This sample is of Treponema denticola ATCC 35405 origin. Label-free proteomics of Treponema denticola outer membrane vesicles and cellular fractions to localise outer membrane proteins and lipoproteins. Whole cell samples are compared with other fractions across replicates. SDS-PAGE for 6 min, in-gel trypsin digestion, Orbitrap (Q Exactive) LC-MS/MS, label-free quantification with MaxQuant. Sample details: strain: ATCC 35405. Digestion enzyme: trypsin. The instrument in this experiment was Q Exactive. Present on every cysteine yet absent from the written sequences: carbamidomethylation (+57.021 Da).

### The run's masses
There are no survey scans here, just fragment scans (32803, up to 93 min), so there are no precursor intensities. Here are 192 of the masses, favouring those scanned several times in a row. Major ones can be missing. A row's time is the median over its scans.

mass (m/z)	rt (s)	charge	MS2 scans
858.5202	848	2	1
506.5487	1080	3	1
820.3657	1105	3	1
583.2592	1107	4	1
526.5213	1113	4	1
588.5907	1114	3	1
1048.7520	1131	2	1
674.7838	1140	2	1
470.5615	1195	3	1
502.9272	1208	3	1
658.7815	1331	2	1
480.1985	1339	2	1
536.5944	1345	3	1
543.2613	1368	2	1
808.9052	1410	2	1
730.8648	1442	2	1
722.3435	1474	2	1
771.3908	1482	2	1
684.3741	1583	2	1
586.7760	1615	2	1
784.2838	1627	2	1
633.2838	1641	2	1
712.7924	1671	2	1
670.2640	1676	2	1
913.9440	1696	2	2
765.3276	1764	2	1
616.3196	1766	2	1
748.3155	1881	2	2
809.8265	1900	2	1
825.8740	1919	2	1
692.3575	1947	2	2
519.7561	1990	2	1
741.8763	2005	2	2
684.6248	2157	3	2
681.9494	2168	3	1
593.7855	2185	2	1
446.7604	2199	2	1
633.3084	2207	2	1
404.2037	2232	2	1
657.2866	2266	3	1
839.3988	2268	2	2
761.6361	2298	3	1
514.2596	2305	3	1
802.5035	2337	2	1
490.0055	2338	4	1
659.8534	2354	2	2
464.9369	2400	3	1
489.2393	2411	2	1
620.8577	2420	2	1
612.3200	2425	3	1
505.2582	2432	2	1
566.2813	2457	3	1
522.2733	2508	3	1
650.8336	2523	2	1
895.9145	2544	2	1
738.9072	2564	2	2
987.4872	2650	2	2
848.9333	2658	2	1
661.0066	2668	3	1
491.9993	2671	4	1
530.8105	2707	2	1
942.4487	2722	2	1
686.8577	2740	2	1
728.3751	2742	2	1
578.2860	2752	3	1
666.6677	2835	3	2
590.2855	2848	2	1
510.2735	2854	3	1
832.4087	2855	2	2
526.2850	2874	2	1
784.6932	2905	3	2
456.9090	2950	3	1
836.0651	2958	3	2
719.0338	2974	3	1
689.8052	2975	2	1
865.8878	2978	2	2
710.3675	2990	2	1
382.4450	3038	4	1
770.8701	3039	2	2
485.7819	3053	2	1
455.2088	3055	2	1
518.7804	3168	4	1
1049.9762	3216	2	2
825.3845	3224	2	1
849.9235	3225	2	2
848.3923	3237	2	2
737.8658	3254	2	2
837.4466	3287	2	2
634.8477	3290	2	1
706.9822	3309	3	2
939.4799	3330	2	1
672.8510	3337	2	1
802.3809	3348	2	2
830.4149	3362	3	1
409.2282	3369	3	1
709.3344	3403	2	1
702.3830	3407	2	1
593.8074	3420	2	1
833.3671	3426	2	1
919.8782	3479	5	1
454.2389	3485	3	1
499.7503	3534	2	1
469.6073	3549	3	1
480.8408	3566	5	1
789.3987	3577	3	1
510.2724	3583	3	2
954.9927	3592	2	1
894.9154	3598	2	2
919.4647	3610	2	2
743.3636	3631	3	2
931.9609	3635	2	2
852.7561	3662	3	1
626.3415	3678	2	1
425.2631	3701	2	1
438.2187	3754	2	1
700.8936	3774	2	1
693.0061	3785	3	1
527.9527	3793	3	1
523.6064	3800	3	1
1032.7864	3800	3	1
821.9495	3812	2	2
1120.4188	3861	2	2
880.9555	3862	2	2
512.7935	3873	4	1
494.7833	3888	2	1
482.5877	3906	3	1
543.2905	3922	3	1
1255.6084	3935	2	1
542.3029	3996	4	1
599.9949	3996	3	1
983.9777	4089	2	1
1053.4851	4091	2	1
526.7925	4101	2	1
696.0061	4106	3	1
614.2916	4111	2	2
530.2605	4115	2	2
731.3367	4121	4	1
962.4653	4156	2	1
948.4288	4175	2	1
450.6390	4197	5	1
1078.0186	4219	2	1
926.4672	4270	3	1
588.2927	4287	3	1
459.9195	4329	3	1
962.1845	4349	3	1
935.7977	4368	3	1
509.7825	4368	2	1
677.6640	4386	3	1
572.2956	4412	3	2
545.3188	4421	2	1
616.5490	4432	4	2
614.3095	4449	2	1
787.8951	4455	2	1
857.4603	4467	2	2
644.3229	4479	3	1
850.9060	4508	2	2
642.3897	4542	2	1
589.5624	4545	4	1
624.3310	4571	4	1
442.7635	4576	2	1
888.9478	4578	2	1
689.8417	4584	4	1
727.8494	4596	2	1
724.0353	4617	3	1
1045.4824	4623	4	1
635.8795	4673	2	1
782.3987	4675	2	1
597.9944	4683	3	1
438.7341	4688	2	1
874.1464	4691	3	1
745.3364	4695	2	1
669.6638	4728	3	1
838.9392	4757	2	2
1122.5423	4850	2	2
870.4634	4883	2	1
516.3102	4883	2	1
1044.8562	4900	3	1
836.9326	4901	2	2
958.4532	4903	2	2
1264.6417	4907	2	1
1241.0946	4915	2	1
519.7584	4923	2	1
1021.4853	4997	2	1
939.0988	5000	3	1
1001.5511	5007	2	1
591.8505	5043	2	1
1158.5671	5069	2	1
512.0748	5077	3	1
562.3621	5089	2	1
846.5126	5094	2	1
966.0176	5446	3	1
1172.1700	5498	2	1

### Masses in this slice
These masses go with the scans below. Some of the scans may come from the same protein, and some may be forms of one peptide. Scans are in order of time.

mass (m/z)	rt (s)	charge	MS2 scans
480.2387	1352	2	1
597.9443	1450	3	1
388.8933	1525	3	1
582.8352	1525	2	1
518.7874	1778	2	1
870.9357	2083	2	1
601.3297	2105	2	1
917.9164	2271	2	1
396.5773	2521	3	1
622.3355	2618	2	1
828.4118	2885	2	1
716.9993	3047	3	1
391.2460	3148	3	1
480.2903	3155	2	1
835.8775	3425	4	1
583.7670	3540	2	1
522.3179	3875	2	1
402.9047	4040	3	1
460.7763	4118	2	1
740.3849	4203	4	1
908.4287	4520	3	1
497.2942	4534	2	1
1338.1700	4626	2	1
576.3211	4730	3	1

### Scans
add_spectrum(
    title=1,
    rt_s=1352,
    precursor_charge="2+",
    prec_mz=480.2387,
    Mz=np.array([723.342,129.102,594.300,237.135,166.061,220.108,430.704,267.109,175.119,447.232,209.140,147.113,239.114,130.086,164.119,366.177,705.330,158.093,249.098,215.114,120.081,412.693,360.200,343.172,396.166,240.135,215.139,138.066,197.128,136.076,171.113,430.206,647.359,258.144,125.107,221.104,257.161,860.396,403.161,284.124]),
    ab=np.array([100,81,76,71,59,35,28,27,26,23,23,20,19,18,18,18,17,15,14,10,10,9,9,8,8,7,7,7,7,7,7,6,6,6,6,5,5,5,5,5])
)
Peak annotations:
immonium F	120.081
y1-NH3	158.093
y1	175.119
a2	209.140
y2-NH3	215.114
b2	237.135
int(HE-CO)	239.114
int(HE-H2O)	249.098
int(HE)	267.109
y4-NH3	343.172
y4	360.200
b3	366.177
y5-NH3	430.206
y8^2	430.704
y5	447.232
y6	594.300
y7-H2O	705.330
y7	723.342
y8	860.396
Suggested sequence: VHEFSGAGR, confident

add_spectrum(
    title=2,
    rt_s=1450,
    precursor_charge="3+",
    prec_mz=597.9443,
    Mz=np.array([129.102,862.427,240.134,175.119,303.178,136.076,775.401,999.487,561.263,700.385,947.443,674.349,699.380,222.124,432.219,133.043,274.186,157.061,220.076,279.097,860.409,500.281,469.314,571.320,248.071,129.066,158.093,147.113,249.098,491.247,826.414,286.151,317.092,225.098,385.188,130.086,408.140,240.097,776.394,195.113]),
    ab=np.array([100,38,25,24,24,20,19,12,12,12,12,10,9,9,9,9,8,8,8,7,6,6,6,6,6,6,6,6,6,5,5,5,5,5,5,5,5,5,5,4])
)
Peak annotations:
immonium Y	136.076
y1-NH3	158.093
y1	175.119
int(HS)	225.098
b2-H2O	240.134
int(YD)	279.097
y2-NH3	286.151
y2	303.178
int(YDE)	408.140
y3	432.219
y8-H2O^2	491.247
y4	561.263
y5	674.349
y6	775.401
y7	862.427
y8	999.487
Suggested sequence: EKYDEQHSTLEEQR, confident

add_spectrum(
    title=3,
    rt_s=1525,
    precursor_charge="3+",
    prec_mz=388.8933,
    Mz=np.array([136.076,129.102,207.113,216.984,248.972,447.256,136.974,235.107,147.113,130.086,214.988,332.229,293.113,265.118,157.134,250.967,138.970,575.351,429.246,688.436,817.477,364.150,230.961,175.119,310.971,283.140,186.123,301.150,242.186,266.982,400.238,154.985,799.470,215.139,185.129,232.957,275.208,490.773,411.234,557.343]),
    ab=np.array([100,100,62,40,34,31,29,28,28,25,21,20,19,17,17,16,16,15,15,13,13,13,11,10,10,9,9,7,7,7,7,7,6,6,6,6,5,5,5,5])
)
Peak annotations:
y1-H2O	129.102
y1-NH3	130.086
immonium Y	136.076
y1	147.113
a2	157.134
b2	185.129
y2	275.208
int(KDG)	301.150
y3	332.229
int(AYE)	364.150
y7-H2O^2	400.238
y4-H2O	429.246
y4	447.256
y8^2	490.773
y5-H2O	557.343
y5	575.351
y6	688.436
y7-H2O	799.470
y7	817.477
Suggested sequence: IAYEIKDGKK, confident

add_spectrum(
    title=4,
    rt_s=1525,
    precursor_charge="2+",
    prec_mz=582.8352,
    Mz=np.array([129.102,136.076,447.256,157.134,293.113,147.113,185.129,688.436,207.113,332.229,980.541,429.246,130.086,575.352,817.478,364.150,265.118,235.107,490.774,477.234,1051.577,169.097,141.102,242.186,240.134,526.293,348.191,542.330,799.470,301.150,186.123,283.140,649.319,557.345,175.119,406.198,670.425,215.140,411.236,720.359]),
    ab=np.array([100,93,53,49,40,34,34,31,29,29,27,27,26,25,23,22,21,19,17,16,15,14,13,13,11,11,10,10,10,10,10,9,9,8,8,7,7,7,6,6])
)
Same neutral mass as scan 3, in a different charge state and at about the same time. Recurring here: scan 3's b2, y1, y3, y4, y5, y6, y7 and y8^2.
Peak annotations:
y1-H2O	129.102
y1-NH3	130.086
immonium Y	136.076
y1	147.113
a2	157.134
b2	185.129
int(GK)	186.123
int(AY-CO)	207.113
int(AY)	235.107
int(IK)	242.186
int(YE-CO)	265.118
int(YE)	293.113
int(KDG)	301.150
y3	332.229
b3	348.191
int(AYE)	364.150
int(YEI)	406.198
y4-H2O	429.246
y4	447.256
b4	477.234
y8^2	490.774
y9^2	526.293
y5-H2O	557.345
y5	575.352
y6-H2O	670.425
y6	688.436
y7-H2O	799.470
y7	817.478
y8	980.541
y9	1051.577
Suggested sequence: IAYEIKDGKK, confident

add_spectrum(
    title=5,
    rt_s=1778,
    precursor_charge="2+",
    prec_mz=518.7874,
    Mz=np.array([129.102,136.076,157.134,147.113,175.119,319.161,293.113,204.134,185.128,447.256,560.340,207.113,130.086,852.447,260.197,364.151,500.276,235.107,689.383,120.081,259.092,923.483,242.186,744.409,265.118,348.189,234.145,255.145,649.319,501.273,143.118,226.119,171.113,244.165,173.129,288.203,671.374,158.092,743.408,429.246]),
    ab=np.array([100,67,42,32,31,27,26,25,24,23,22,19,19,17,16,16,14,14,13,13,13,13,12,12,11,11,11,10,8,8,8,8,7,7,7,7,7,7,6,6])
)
Against scan 4, this peptide measures about 128.10 Da lighter. Recurring here: that scan's b2, b3 and y1. Shifted by that mass: that scan's y3 to 204.134 (y2 here), y4 to 319.161 (y3 here), y5 to 447.256 (y4 here), y6 to 560.340 (y5 here), y7 to 689.383 (y6 here).
Peak annotations:
y1-H2O	129.102
y1-NH3	130.086
immonium Y	136.076
y1	147.113
a2	157.134
b2	185.128
y2	204.134
int(AY-CO)	207.113
int(AY)	235.107
int(IK)	242.186
int(YE-CO)	265.118
int(YE)	293.113
y3	319.161
b3	348.189
int(AYE)	364.151
y4-H2O	429.246
y4	447.256
y5	560.340
y6-H2O	671.374
y6	689.383
y7	852.447
y8	923.483
Suggested sequence: IAYEIKDGK, confident

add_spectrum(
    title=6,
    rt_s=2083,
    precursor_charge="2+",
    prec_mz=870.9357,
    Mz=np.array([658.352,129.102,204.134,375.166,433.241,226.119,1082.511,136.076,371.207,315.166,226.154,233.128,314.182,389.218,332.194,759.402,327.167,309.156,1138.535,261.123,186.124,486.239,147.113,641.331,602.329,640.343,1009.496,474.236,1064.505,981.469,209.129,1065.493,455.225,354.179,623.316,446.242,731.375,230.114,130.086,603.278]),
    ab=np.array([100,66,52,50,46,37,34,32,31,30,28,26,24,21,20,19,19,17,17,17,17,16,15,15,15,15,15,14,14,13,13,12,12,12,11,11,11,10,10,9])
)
Peak annotations: none made
Suggested sequence: not identified

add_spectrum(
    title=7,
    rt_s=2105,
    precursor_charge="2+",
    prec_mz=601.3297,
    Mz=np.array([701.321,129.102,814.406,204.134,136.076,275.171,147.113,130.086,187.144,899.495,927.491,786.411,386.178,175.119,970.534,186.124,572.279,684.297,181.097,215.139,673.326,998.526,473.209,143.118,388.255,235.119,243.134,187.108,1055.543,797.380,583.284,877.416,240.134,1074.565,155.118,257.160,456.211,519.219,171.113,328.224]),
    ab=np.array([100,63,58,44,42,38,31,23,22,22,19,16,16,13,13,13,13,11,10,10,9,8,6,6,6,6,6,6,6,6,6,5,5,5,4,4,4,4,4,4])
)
Peak annotations:
y1-H2O	129.102
y1-NH3	130.086
y1	147.113
y2-H2O	186.124
y2-NH3	187.108
y2	204.134
int(EI-CO)	215.139
int(EI)	243.134
y3-H2O	257.160
y3	275.171
b3	386.178
y4	388.255
b4	473.209
b5	572.279
a6	673.326
b6-NH3	684.297
b6	701.321
a7	786.411
b7-NH3	797.380
b7	814.406
a8	899.495
b8	927.491
a9	970.534
b9	998.526
b10	1055.543
Suggested sequence: RNDSVEIIAGK, confident

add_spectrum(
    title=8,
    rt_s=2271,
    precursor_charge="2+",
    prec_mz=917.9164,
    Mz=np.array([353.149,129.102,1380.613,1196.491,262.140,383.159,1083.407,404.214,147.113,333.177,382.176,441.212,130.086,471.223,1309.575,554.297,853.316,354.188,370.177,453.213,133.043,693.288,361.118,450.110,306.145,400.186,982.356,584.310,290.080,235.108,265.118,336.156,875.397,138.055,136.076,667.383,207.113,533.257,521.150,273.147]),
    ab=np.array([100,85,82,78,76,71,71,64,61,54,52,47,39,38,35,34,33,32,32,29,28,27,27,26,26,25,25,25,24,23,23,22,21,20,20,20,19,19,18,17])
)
Peak annotations: none made
Suggested sequence: no confident match

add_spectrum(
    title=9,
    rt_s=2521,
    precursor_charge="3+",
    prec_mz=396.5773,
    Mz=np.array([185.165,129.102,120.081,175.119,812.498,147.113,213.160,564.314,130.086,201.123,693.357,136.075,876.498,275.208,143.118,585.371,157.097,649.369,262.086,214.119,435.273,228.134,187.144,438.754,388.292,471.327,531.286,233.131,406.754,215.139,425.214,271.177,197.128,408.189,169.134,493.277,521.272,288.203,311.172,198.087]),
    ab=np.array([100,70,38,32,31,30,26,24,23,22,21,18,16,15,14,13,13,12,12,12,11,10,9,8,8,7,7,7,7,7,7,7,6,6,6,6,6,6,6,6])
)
Peak annotations:
y1-H2O	129.102
y1-NH3	130.086
y1	147.113
a2	185.165
b2	213.160
int(VGG)	214.119
int(GGL)	228.134
y2	275.208
y3	388.292
y8-CH4SO^2	406.754
y8^2	438.754
y4-CH4SO	471.327
y5-CH4SO	585.371
y5	649.369
y8-CH4SO	812.498
y8	876.498
Suggested sequence: VIVGGLNM(ox)IKK, confident

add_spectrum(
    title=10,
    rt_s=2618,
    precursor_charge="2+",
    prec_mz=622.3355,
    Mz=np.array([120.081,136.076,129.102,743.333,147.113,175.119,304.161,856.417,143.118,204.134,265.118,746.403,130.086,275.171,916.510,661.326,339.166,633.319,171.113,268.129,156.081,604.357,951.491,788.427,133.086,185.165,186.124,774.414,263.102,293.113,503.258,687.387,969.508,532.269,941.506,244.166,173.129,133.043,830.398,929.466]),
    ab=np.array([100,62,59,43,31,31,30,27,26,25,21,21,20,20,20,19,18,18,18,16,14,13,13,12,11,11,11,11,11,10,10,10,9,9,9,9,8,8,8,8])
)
Against scan 7, this peptide measures about 42.01 Da heavier. The peaks in common include scan 7's y1, y2 and y3. Shifted by that mass: that scan's b6 to 743.333, b7 to 856.417, b8 to 969.508.
Peak annotations:
y1-H2O	129.102
y1-NH3	130.086
y1	147.113
y2-H2O	186.124
y2	204.134
y3	275.171
b6	743.333
b7	856.417
a8	941.506
b8-H2O	951.491
b8	969.508
Suggested sequence: (ac)-RNDSVEIIAGK, leaning

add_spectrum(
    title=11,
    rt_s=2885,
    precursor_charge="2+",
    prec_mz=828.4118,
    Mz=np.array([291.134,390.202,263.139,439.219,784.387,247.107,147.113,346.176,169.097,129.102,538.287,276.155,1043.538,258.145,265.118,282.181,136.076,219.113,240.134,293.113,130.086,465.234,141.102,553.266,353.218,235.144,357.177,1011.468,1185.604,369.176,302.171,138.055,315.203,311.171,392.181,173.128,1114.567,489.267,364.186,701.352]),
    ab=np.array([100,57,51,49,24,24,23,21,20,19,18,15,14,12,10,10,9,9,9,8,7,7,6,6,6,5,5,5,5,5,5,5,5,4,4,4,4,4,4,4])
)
Peak annotations: none made
Suggested sequence: not identified

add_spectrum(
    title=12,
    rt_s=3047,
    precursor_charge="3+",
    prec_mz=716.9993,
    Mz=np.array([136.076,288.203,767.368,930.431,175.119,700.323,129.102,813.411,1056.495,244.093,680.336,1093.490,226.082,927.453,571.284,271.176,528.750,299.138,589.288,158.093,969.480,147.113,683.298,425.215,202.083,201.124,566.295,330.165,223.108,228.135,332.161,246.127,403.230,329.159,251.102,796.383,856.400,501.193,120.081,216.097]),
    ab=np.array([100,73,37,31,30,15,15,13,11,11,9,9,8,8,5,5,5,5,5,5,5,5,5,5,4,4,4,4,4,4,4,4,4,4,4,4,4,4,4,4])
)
Peak annotations:
immonium Y	136.076
y1-NH3	158.093
y1	175.119
int(SN)	202.083
int(NE-CO)	216.097
int(YS-CO)	223.108
int(NE-H2O)	226.082
int(IN)	228.135
int(NE)	244.093
int(YS)	251.102
y2-NH3	271.176
y2	288.203
y5-NH3^2	332.161
y3	403.230
b4-NH3	425.215
int(NQEE)	501.193
b9^2	528.750
y4	566.295
b5	571.284
y5	680.336
b6-NH3	683.298
b6	700.323
y6	767.368
b7-NH3	796.383
b7	813.411
b8	927.453
y7	930.431
b9	1056.495
y8	1093.490
Suggested sequence: KANQEEINEYYSNYDIR, confident

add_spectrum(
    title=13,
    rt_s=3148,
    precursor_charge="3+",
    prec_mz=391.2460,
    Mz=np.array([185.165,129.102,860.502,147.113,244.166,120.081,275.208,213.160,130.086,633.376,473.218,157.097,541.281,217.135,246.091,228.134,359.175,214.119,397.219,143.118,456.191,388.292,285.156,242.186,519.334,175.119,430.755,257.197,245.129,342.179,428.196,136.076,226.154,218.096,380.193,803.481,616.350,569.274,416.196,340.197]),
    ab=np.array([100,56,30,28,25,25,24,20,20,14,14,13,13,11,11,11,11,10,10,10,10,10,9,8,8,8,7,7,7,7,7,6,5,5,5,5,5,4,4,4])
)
Compared with scan 9, this peptide measures about 15.99 Da lighter. Shared peaks include that scan's b2, y1, y2 and y3. Shifted by that mass, divided by the ion's charge: that scan's y5 to 633.376, y8 to 860.502, y8^2 to 430.755.
Peak annotations:
y1-H2O	129.102
y1-NH3	130.086
y1	147.113
int(VG)	157.097
a2	185.165
b2	213.160
int(VGG)	214.119
int(NM-CO)	218.096
int(LN)	228.134
int(IK)	242.186
int(NM)	246.091
y2-H2O	257.197
y2	275.208
int(GLN)	285.156
int(GGLN)	342.179
int(LNM)	359.175
y3	388.292
int(GLNM)	416.196
y8^2	430.755
y4	519.334
y5-NH3	616.350
y5	633.376
y7	803.481
y8	860.502
Suggested sequence: VIVGGLNMIKK, confident

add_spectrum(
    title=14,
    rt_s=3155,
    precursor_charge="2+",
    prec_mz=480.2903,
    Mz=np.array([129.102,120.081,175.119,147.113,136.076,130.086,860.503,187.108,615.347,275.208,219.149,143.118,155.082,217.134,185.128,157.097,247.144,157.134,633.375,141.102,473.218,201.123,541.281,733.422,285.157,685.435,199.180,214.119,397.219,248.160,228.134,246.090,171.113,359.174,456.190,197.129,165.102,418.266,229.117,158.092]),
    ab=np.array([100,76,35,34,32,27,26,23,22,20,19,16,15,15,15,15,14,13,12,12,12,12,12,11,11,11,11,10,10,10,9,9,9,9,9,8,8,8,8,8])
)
Compared with scan 13, the neutral mass is about 212.15 Da lighter. Recurring here: that scan's y1, y2, y5 and y8.
Peak annotations:
a2	129.102
y1-NH3	130.086
y1	147.113
b2	157.097
b3	214.119
int(GGL)	228.134
y2	275.208
int(GLN)	285.157
int(LNM)	359.174
y5	633.375
y8	860.503
Suggested sequence: VGGLNMIKK, confident

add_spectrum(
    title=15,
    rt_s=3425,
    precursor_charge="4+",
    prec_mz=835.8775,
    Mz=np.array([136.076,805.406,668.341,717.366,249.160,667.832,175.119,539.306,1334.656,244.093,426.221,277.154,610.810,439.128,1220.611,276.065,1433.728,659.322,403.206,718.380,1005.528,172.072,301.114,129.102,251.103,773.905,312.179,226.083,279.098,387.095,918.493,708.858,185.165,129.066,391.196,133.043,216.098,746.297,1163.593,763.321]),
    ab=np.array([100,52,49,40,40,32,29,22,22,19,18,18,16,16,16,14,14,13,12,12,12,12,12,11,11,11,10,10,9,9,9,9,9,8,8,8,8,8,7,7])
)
Peak annotations:
int(GA)	129.066
immonium C(cam)	133.043
immonium Y	136.076
int(GN)	172.072
y1	175.119
int(GGT)	216.098
int(NE-H2O)	226.083
int(NE)	244.093
a2	249.160
int(DY-CO)	251.103
int(CD)	276.065
b2	277.154
int(DY)	279.098
int(NEG)	301.114
y2	312.179
b3	391.196
y6^2	403.206
y3	426.221
int(CDY)	439.128
y4	539.306
y11^2	610.810
y12-NH3^2	659.322
y12^2	667.832
y5	668.341
y13-NH3^2	708.858
y13^2	717.366
b7-NH3	746.297
b7	763.321
y14^2	773.905
y6	805.406
y7	918.493
y8	1005.528
y10	1163.593
y11	1220.611
y12	1334.656
y13	1433.728
Suggested sequence: YLNEGGEYGAGNECDYIVNGGTSIHEINHR picked at isotope +2, confident

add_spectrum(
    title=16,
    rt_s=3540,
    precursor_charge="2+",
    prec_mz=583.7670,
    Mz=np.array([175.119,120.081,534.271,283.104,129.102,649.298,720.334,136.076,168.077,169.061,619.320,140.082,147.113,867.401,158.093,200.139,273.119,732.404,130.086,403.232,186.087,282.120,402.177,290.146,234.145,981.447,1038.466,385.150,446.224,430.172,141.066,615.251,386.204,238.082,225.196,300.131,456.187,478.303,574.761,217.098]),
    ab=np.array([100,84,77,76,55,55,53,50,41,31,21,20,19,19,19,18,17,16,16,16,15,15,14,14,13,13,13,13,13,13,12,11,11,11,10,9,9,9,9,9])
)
Peak annotations:
immonium F	120.081
a2	158.093
b2-H2O	168.077
b2-NH3	169.061
y1	175.119
b2	186.087
y2-NH3	273.119
b3-H2O	282.120
b3-NH3	283.104
y2	290.146
b3	300.131
y3-NH3	386.204
y3	403.232
b4-NH3	430.172
y4	534.271
prec-H2O^2	574.761
b6-H2O	615.251
y5	649.298
y6	720.334
y7	867.401
y8	981.447
y9	1038.466
Suggested sequence: QGNFADMLDR, confident

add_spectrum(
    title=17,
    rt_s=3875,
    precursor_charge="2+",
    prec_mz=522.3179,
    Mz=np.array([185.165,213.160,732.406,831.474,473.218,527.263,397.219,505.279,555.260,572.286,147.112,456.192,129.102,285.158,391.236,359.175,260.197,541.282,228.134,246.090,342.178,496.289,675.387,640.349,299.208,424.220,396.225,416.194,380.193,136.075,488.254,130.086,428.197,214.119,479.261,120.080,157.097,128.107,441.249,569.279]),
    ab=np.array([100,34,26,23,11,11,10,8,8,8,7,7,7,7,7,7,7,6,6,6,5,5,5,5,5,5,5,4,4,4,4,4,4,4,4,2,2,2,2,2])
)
Relative to scan 13, this peptide measures about 128.09 Da lighter. Recurring here: that scan's b2 and y1. Moved by the same mass: scan 13's y3 to 260.197 (y2 here), y4 to 391.236 (y3 here), y5 to 505.279 (y4 here), y7 to 675.387 (y6 here), y8 to 732.406 (y7 here).
Peak annotations:
y1-H2O	129.102
y1-NH3	130.086
y1	147.112
int(VG)	157.097
a2	185.165
b2	213.160
int(VGG)	214.119
int(LN)	228.134
int(NM)	246.090
y2	260.197
int(GLN)	285.158
int(GGLN)	342.178
int(LNM)	359.175
y3	391.236
int(GLNM)	416.194
y4-NH3	488.254
y4	505.279
y6	675.387
y7	732.406
y8	831.474
Suggested sequence: VIVGGLNMIK, confident

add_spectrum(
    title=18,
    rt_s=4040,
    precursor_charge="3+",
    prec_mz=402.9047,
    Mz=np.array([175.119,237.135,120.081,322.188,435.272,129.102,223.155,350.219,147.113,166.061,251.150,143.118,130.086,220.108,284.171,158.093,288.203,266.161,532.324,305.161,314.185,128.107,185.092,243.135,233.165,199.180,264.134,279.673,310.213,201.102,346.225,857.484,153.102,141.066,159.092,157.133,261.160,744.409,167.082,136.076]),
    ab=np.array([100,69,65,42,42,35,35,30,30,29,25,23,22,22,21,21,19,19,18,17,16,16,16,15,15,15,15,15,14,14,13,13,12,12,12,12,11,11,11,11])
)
Peak annotations: none made
Suggested sequence: no peptide assigned

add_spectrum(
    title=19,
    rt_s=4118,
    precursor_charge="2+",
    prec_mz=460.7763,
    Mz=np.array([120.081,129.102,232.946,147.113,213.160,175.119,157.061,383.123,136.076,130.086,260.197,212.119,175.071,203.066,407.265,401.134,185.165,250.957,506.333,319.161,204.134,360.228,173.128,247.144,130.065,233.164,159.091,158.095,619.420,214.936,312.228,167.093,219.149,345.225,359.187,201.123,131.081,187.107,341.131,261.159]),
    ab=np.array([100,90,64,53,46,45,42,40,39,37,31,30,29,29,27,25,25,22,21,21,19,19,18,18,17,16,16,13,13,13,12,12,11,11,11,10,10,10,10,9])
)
Peak annotations:
immonium F	120.081
y1-H2O	129.102
y1-NH3	130.086
y1	147.113
a2	175.071
b2	203.066
y2	260.197
int(VIV)	312.228
int(IVF)	360.228
y3	407.265
y4	506.333
y5	619.420
Suggested sequence: SDVIVFLK, confident

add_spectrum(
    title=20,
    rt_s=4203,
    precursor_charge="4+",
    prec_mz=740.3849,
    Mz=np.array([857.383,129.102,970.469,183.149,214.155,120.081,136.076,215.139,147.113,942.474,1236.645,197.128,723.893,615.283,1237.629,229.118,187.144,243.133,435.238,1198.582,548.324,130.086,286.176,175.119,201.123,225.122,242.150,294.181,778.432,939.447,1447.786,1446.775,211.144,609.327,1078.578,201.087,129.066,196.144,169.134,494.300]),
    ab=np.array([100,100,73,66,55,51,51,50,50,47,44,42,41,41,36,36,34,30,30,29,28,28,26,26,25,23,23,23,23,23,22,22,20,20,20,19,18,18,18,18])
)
Peak annotations:
y1-H2O	129.102
y1-NH3	130.086
y1	147.113
y3	435.238
y4	548.324
b5	615.283
y13^2	723.893
y6	778.432
b8	857.383
a9	942.474
b9	970.469
y9	1078.578
b11	1198.582
y11	1236.645
y13	1446.775
y13 isotope	1447.786
Suggested sequence: RSQQDQGGIVEIEAPISASNVMVICKK picked at isotope +1, fairly confident

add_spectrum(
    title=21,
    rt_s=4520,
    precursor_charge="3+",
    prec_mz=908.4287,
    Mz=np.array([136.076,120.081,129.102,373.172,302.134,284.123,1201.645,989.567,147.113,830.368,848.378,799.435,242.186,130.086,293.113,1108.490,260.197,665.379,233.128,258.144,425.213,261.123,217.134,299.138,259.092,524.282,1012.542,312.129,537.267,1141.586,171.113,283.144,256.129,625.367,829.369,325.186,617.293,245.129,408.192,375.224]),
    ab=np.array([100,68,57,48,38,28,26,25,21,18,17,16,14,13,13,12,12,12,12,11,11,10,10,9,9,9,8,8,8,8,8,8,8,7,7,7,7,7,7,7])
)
Peak annotations:
immonium F	120.081
y1-H2O	129.102
y1-NH3	130.086
immonium Y	136.076
y1	147.113
a2	217.134
int(PY-CO)	233.128
b2	245.129
int(PTG)	256.129
y2-H2O	258.144
int(PY)	261.123
int(YE)	293.113
int(SSH)	312.129
y3	375.224
int(PYF)	408.192
int(SSHL)	425.213
y5	625.367
y7	799.435
b9-H2O	830.368
b9	848.378
y9	1012.542
b11	1108.490
y10	1141.586
Suggested sequence: FPTGGTGETPYFYYENVSSHLVEK picked at isotope +1, fairly confident

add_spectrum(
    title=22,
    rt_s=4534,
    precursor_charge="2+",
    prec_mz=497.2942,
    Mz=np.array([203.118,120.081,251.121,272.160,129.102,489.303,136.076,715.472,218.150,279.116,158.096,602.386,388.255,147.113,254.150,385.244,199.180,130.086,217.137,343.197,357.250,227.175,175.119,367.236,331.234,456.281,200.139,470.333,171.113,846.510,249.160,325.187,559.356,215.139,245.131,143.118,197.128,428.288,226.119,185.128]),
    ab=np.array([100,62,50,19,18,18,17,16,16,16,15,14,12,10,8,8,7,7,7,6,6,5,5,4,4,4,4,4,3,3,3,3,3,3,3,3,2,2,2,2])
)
Peak annotations:
immonium F	120.081
y1-H2O	129.102
y1-NH3	130.086
int(GL-CO)	143.118
y1	147.113
int(GL)	171.113
int(LA)	185.128
int(LT-H2O)	197.128
int(LL-CO)	199.180
y2-H2O	200.139
int(LT)	215.139
int(ML-CO)	217.137
y2	218.150
int(LL)	227.175
int(ML)	245.131
a2	251.121
int(LTG-H2O)	254.150
int(LTG)	272.160
b2	279.116
y3	331.234
int(TGLA)	343.197
int(LLTG)	385.244
y4	388.255
y5	489.303
y6	602.386
y7	715.472
y8	846.510
Suggested sequence: FMLLTGLAK, confident

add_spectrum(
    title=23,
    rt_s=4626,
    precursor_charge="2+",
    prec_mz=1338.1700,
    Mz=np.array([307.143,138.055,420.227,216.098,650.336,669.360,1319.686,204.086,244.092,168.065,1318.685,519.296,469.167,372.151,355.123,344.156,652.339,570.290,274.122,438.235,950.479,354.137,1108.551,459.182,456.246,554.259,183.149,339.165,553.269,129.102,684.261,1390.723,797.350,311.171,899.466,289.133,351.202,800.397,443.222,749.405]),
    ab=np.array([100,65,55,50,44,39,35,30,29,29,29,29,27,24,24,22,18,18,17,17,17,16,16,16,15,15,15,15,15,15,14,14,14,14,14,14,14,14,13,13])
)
Peak annotations:
y1-H2O	129.102
b2	216.098
int(QD)	244.092
int(IC)	274.122
y2-H2O	289.133
y2	307.143
b3	344.156
int(QQD)	372.151
y3	420.227
int(PISAS)	456.246
b4	459.182
y4	519.296
int(PISASN)	570.290
y5	650.336
b7-NH3	684.261
y6	749.405
b8-NH3	797.350
y8	950.479
y10	1108.551
y12	1318.685
y12 isotope	1319.686
Suggested sequence: SQQDQGGIVEIEAPISASNVMVICK picked at isotope +2, fairly confident

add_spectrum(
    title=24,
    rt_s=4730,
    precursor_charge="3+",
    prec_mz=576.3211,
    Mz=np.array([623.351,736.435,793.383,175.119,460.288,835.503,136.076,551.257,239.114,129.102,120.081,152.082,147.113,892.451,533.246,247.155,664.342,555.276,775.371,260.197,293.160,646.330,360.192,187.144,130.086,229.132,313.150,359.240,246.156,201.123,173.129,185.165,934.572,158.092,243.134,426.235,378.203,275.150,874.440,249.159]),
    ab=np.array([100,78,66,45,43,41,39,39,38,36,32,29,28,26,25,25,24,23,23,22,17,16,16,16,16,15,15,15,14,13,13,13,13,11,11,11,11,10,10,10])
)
Peak annotations:
immonium Y	136.076
y1-NH3	158.092
y1	175.119
y2-NH3	229.132
b2	239.114
int(LE)	243.134
y2	246.156
int(PGSA)	313.150
y3	359.240
int(LYT-H2O)	360.192
int(LYT)	378.203
int(PGSAL)	426.235
y4	460.288
b6-H2O	533.246
b6	551.257
int(PGSALE)	555.276
y5	623.351
b7-H2O	646.330
b7	664.342
y6	736.435
b8-H2O	775.371
b8	793.383
y7	835.503
b9-H2O	874.440
b9	892.451
y8	934.572
Suggested sequence: HTPGSALEVVLYTIAR, confident

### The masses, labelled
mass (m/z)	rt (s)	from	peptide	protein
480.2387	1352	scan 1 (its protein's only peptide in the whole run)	VHEFSGAGR	Lipoprotein, putative (Q73L21) (rests on one peptide)
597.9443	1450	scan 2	EKYDEQHSTLEEQR	BrnT family toxin (Q73M74)
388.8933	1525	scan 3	IAYEIKDGKK	rplX
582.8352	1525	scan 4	IAYEIKDGKK	rplX
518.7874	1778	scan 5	IAYEIKDGK	rplX
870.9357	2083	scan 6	not assigned	-
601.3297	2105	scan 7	RNDSVEIIAGK	rplX
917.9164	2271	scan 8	not assigned	-
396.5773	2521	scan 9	VIVGGLNM(ox)IKK	rplX
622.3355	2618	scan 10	(ac)-RNDSVEIIAGK (uncertain)	rplX, if the peptide is right
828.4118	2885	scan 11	not assigned	-
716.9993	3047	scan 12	KANQEEINEYYSNYDIR	BrnT family toxin (Q73M74)
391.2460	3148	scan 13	VIVGGLNMIKK	rplX
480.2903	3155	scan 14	VGGLNMIKK	rplX
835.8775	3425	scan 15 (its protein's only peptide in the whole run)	YLNEGGEYGAGNECDYIVNGGTSIHEINHR picked at isotope +2	Transporter, putative (Q73QI3) (rests on one peptide)
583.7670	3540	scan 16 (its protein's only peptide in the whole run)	QGNFADMLDR	Membrane protein, putative (Q73IZ2) (rests on one peptide)
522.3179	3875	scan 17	VIVGGLNMIK	rplX
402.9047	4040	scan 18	not assigned	-
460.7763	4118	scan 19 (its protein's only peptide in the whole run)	SDVIVFLK	S-adenosylmethionine-dependent methyltransferase domain-containing protein (Q73LF1) (rests on one peptide)
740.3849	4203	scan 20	RSQQDQGGIVEIEAPISASNVMVICKK picked at isotope +1	rplX
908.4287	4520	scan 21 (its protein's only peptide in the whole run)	FPTGGTGETPYFYYENVSSHLVEK picked at isotope +1	NAD glycohydrolase translocation F5/8 type C domain-containing protein (Q73M06) (rests on one peptide)
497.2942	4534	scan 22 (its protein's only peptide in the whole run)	FMLLTGLAK	NAD glycohydrolase translocation F5/8 type C domain-containing protein (Q73M06) (rests on one peptide)
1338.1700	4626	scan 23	SQQDQGGIVEIEAPISASNVMVICK picked at isotope +2	rplX
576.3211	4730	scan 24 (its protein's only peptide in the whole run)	HTPGSALEVVLYTIAR	Transporter, putative (Q73QI3) (rests on one peptide)

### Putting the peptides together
- Scans 2 and 12: 2 peptides of BrnT family toxin (TDE_1635, Q73M74). These scans cover residues 36-49 and 79-95 of its 95 residues.
- Scans 3, 4, 5, 7, 9, 13, 14, 17, 20 and 23: 8 peptides of Large ribosomal subunit protein uL24 (rplX, Q73PM1). These scans cover residues 9-19, 37-47, 52-78 and 84-93 of its 104 residues. Scan 10 may belong here too.
- Scans 15 and 24: 2 peptides of Transporter, putative (TDE_0460, Q73QI3). These scans cover residues 86-101 and 129-158 of its 222 residues.
- Scans 21 and 22: 2 peptides of NAD glycohydrolase translocation F5/8 type C domain-containing protein (TDE_1705, Q73M06). These scans cover residues 111-119 and 150-173 of its 312 residues.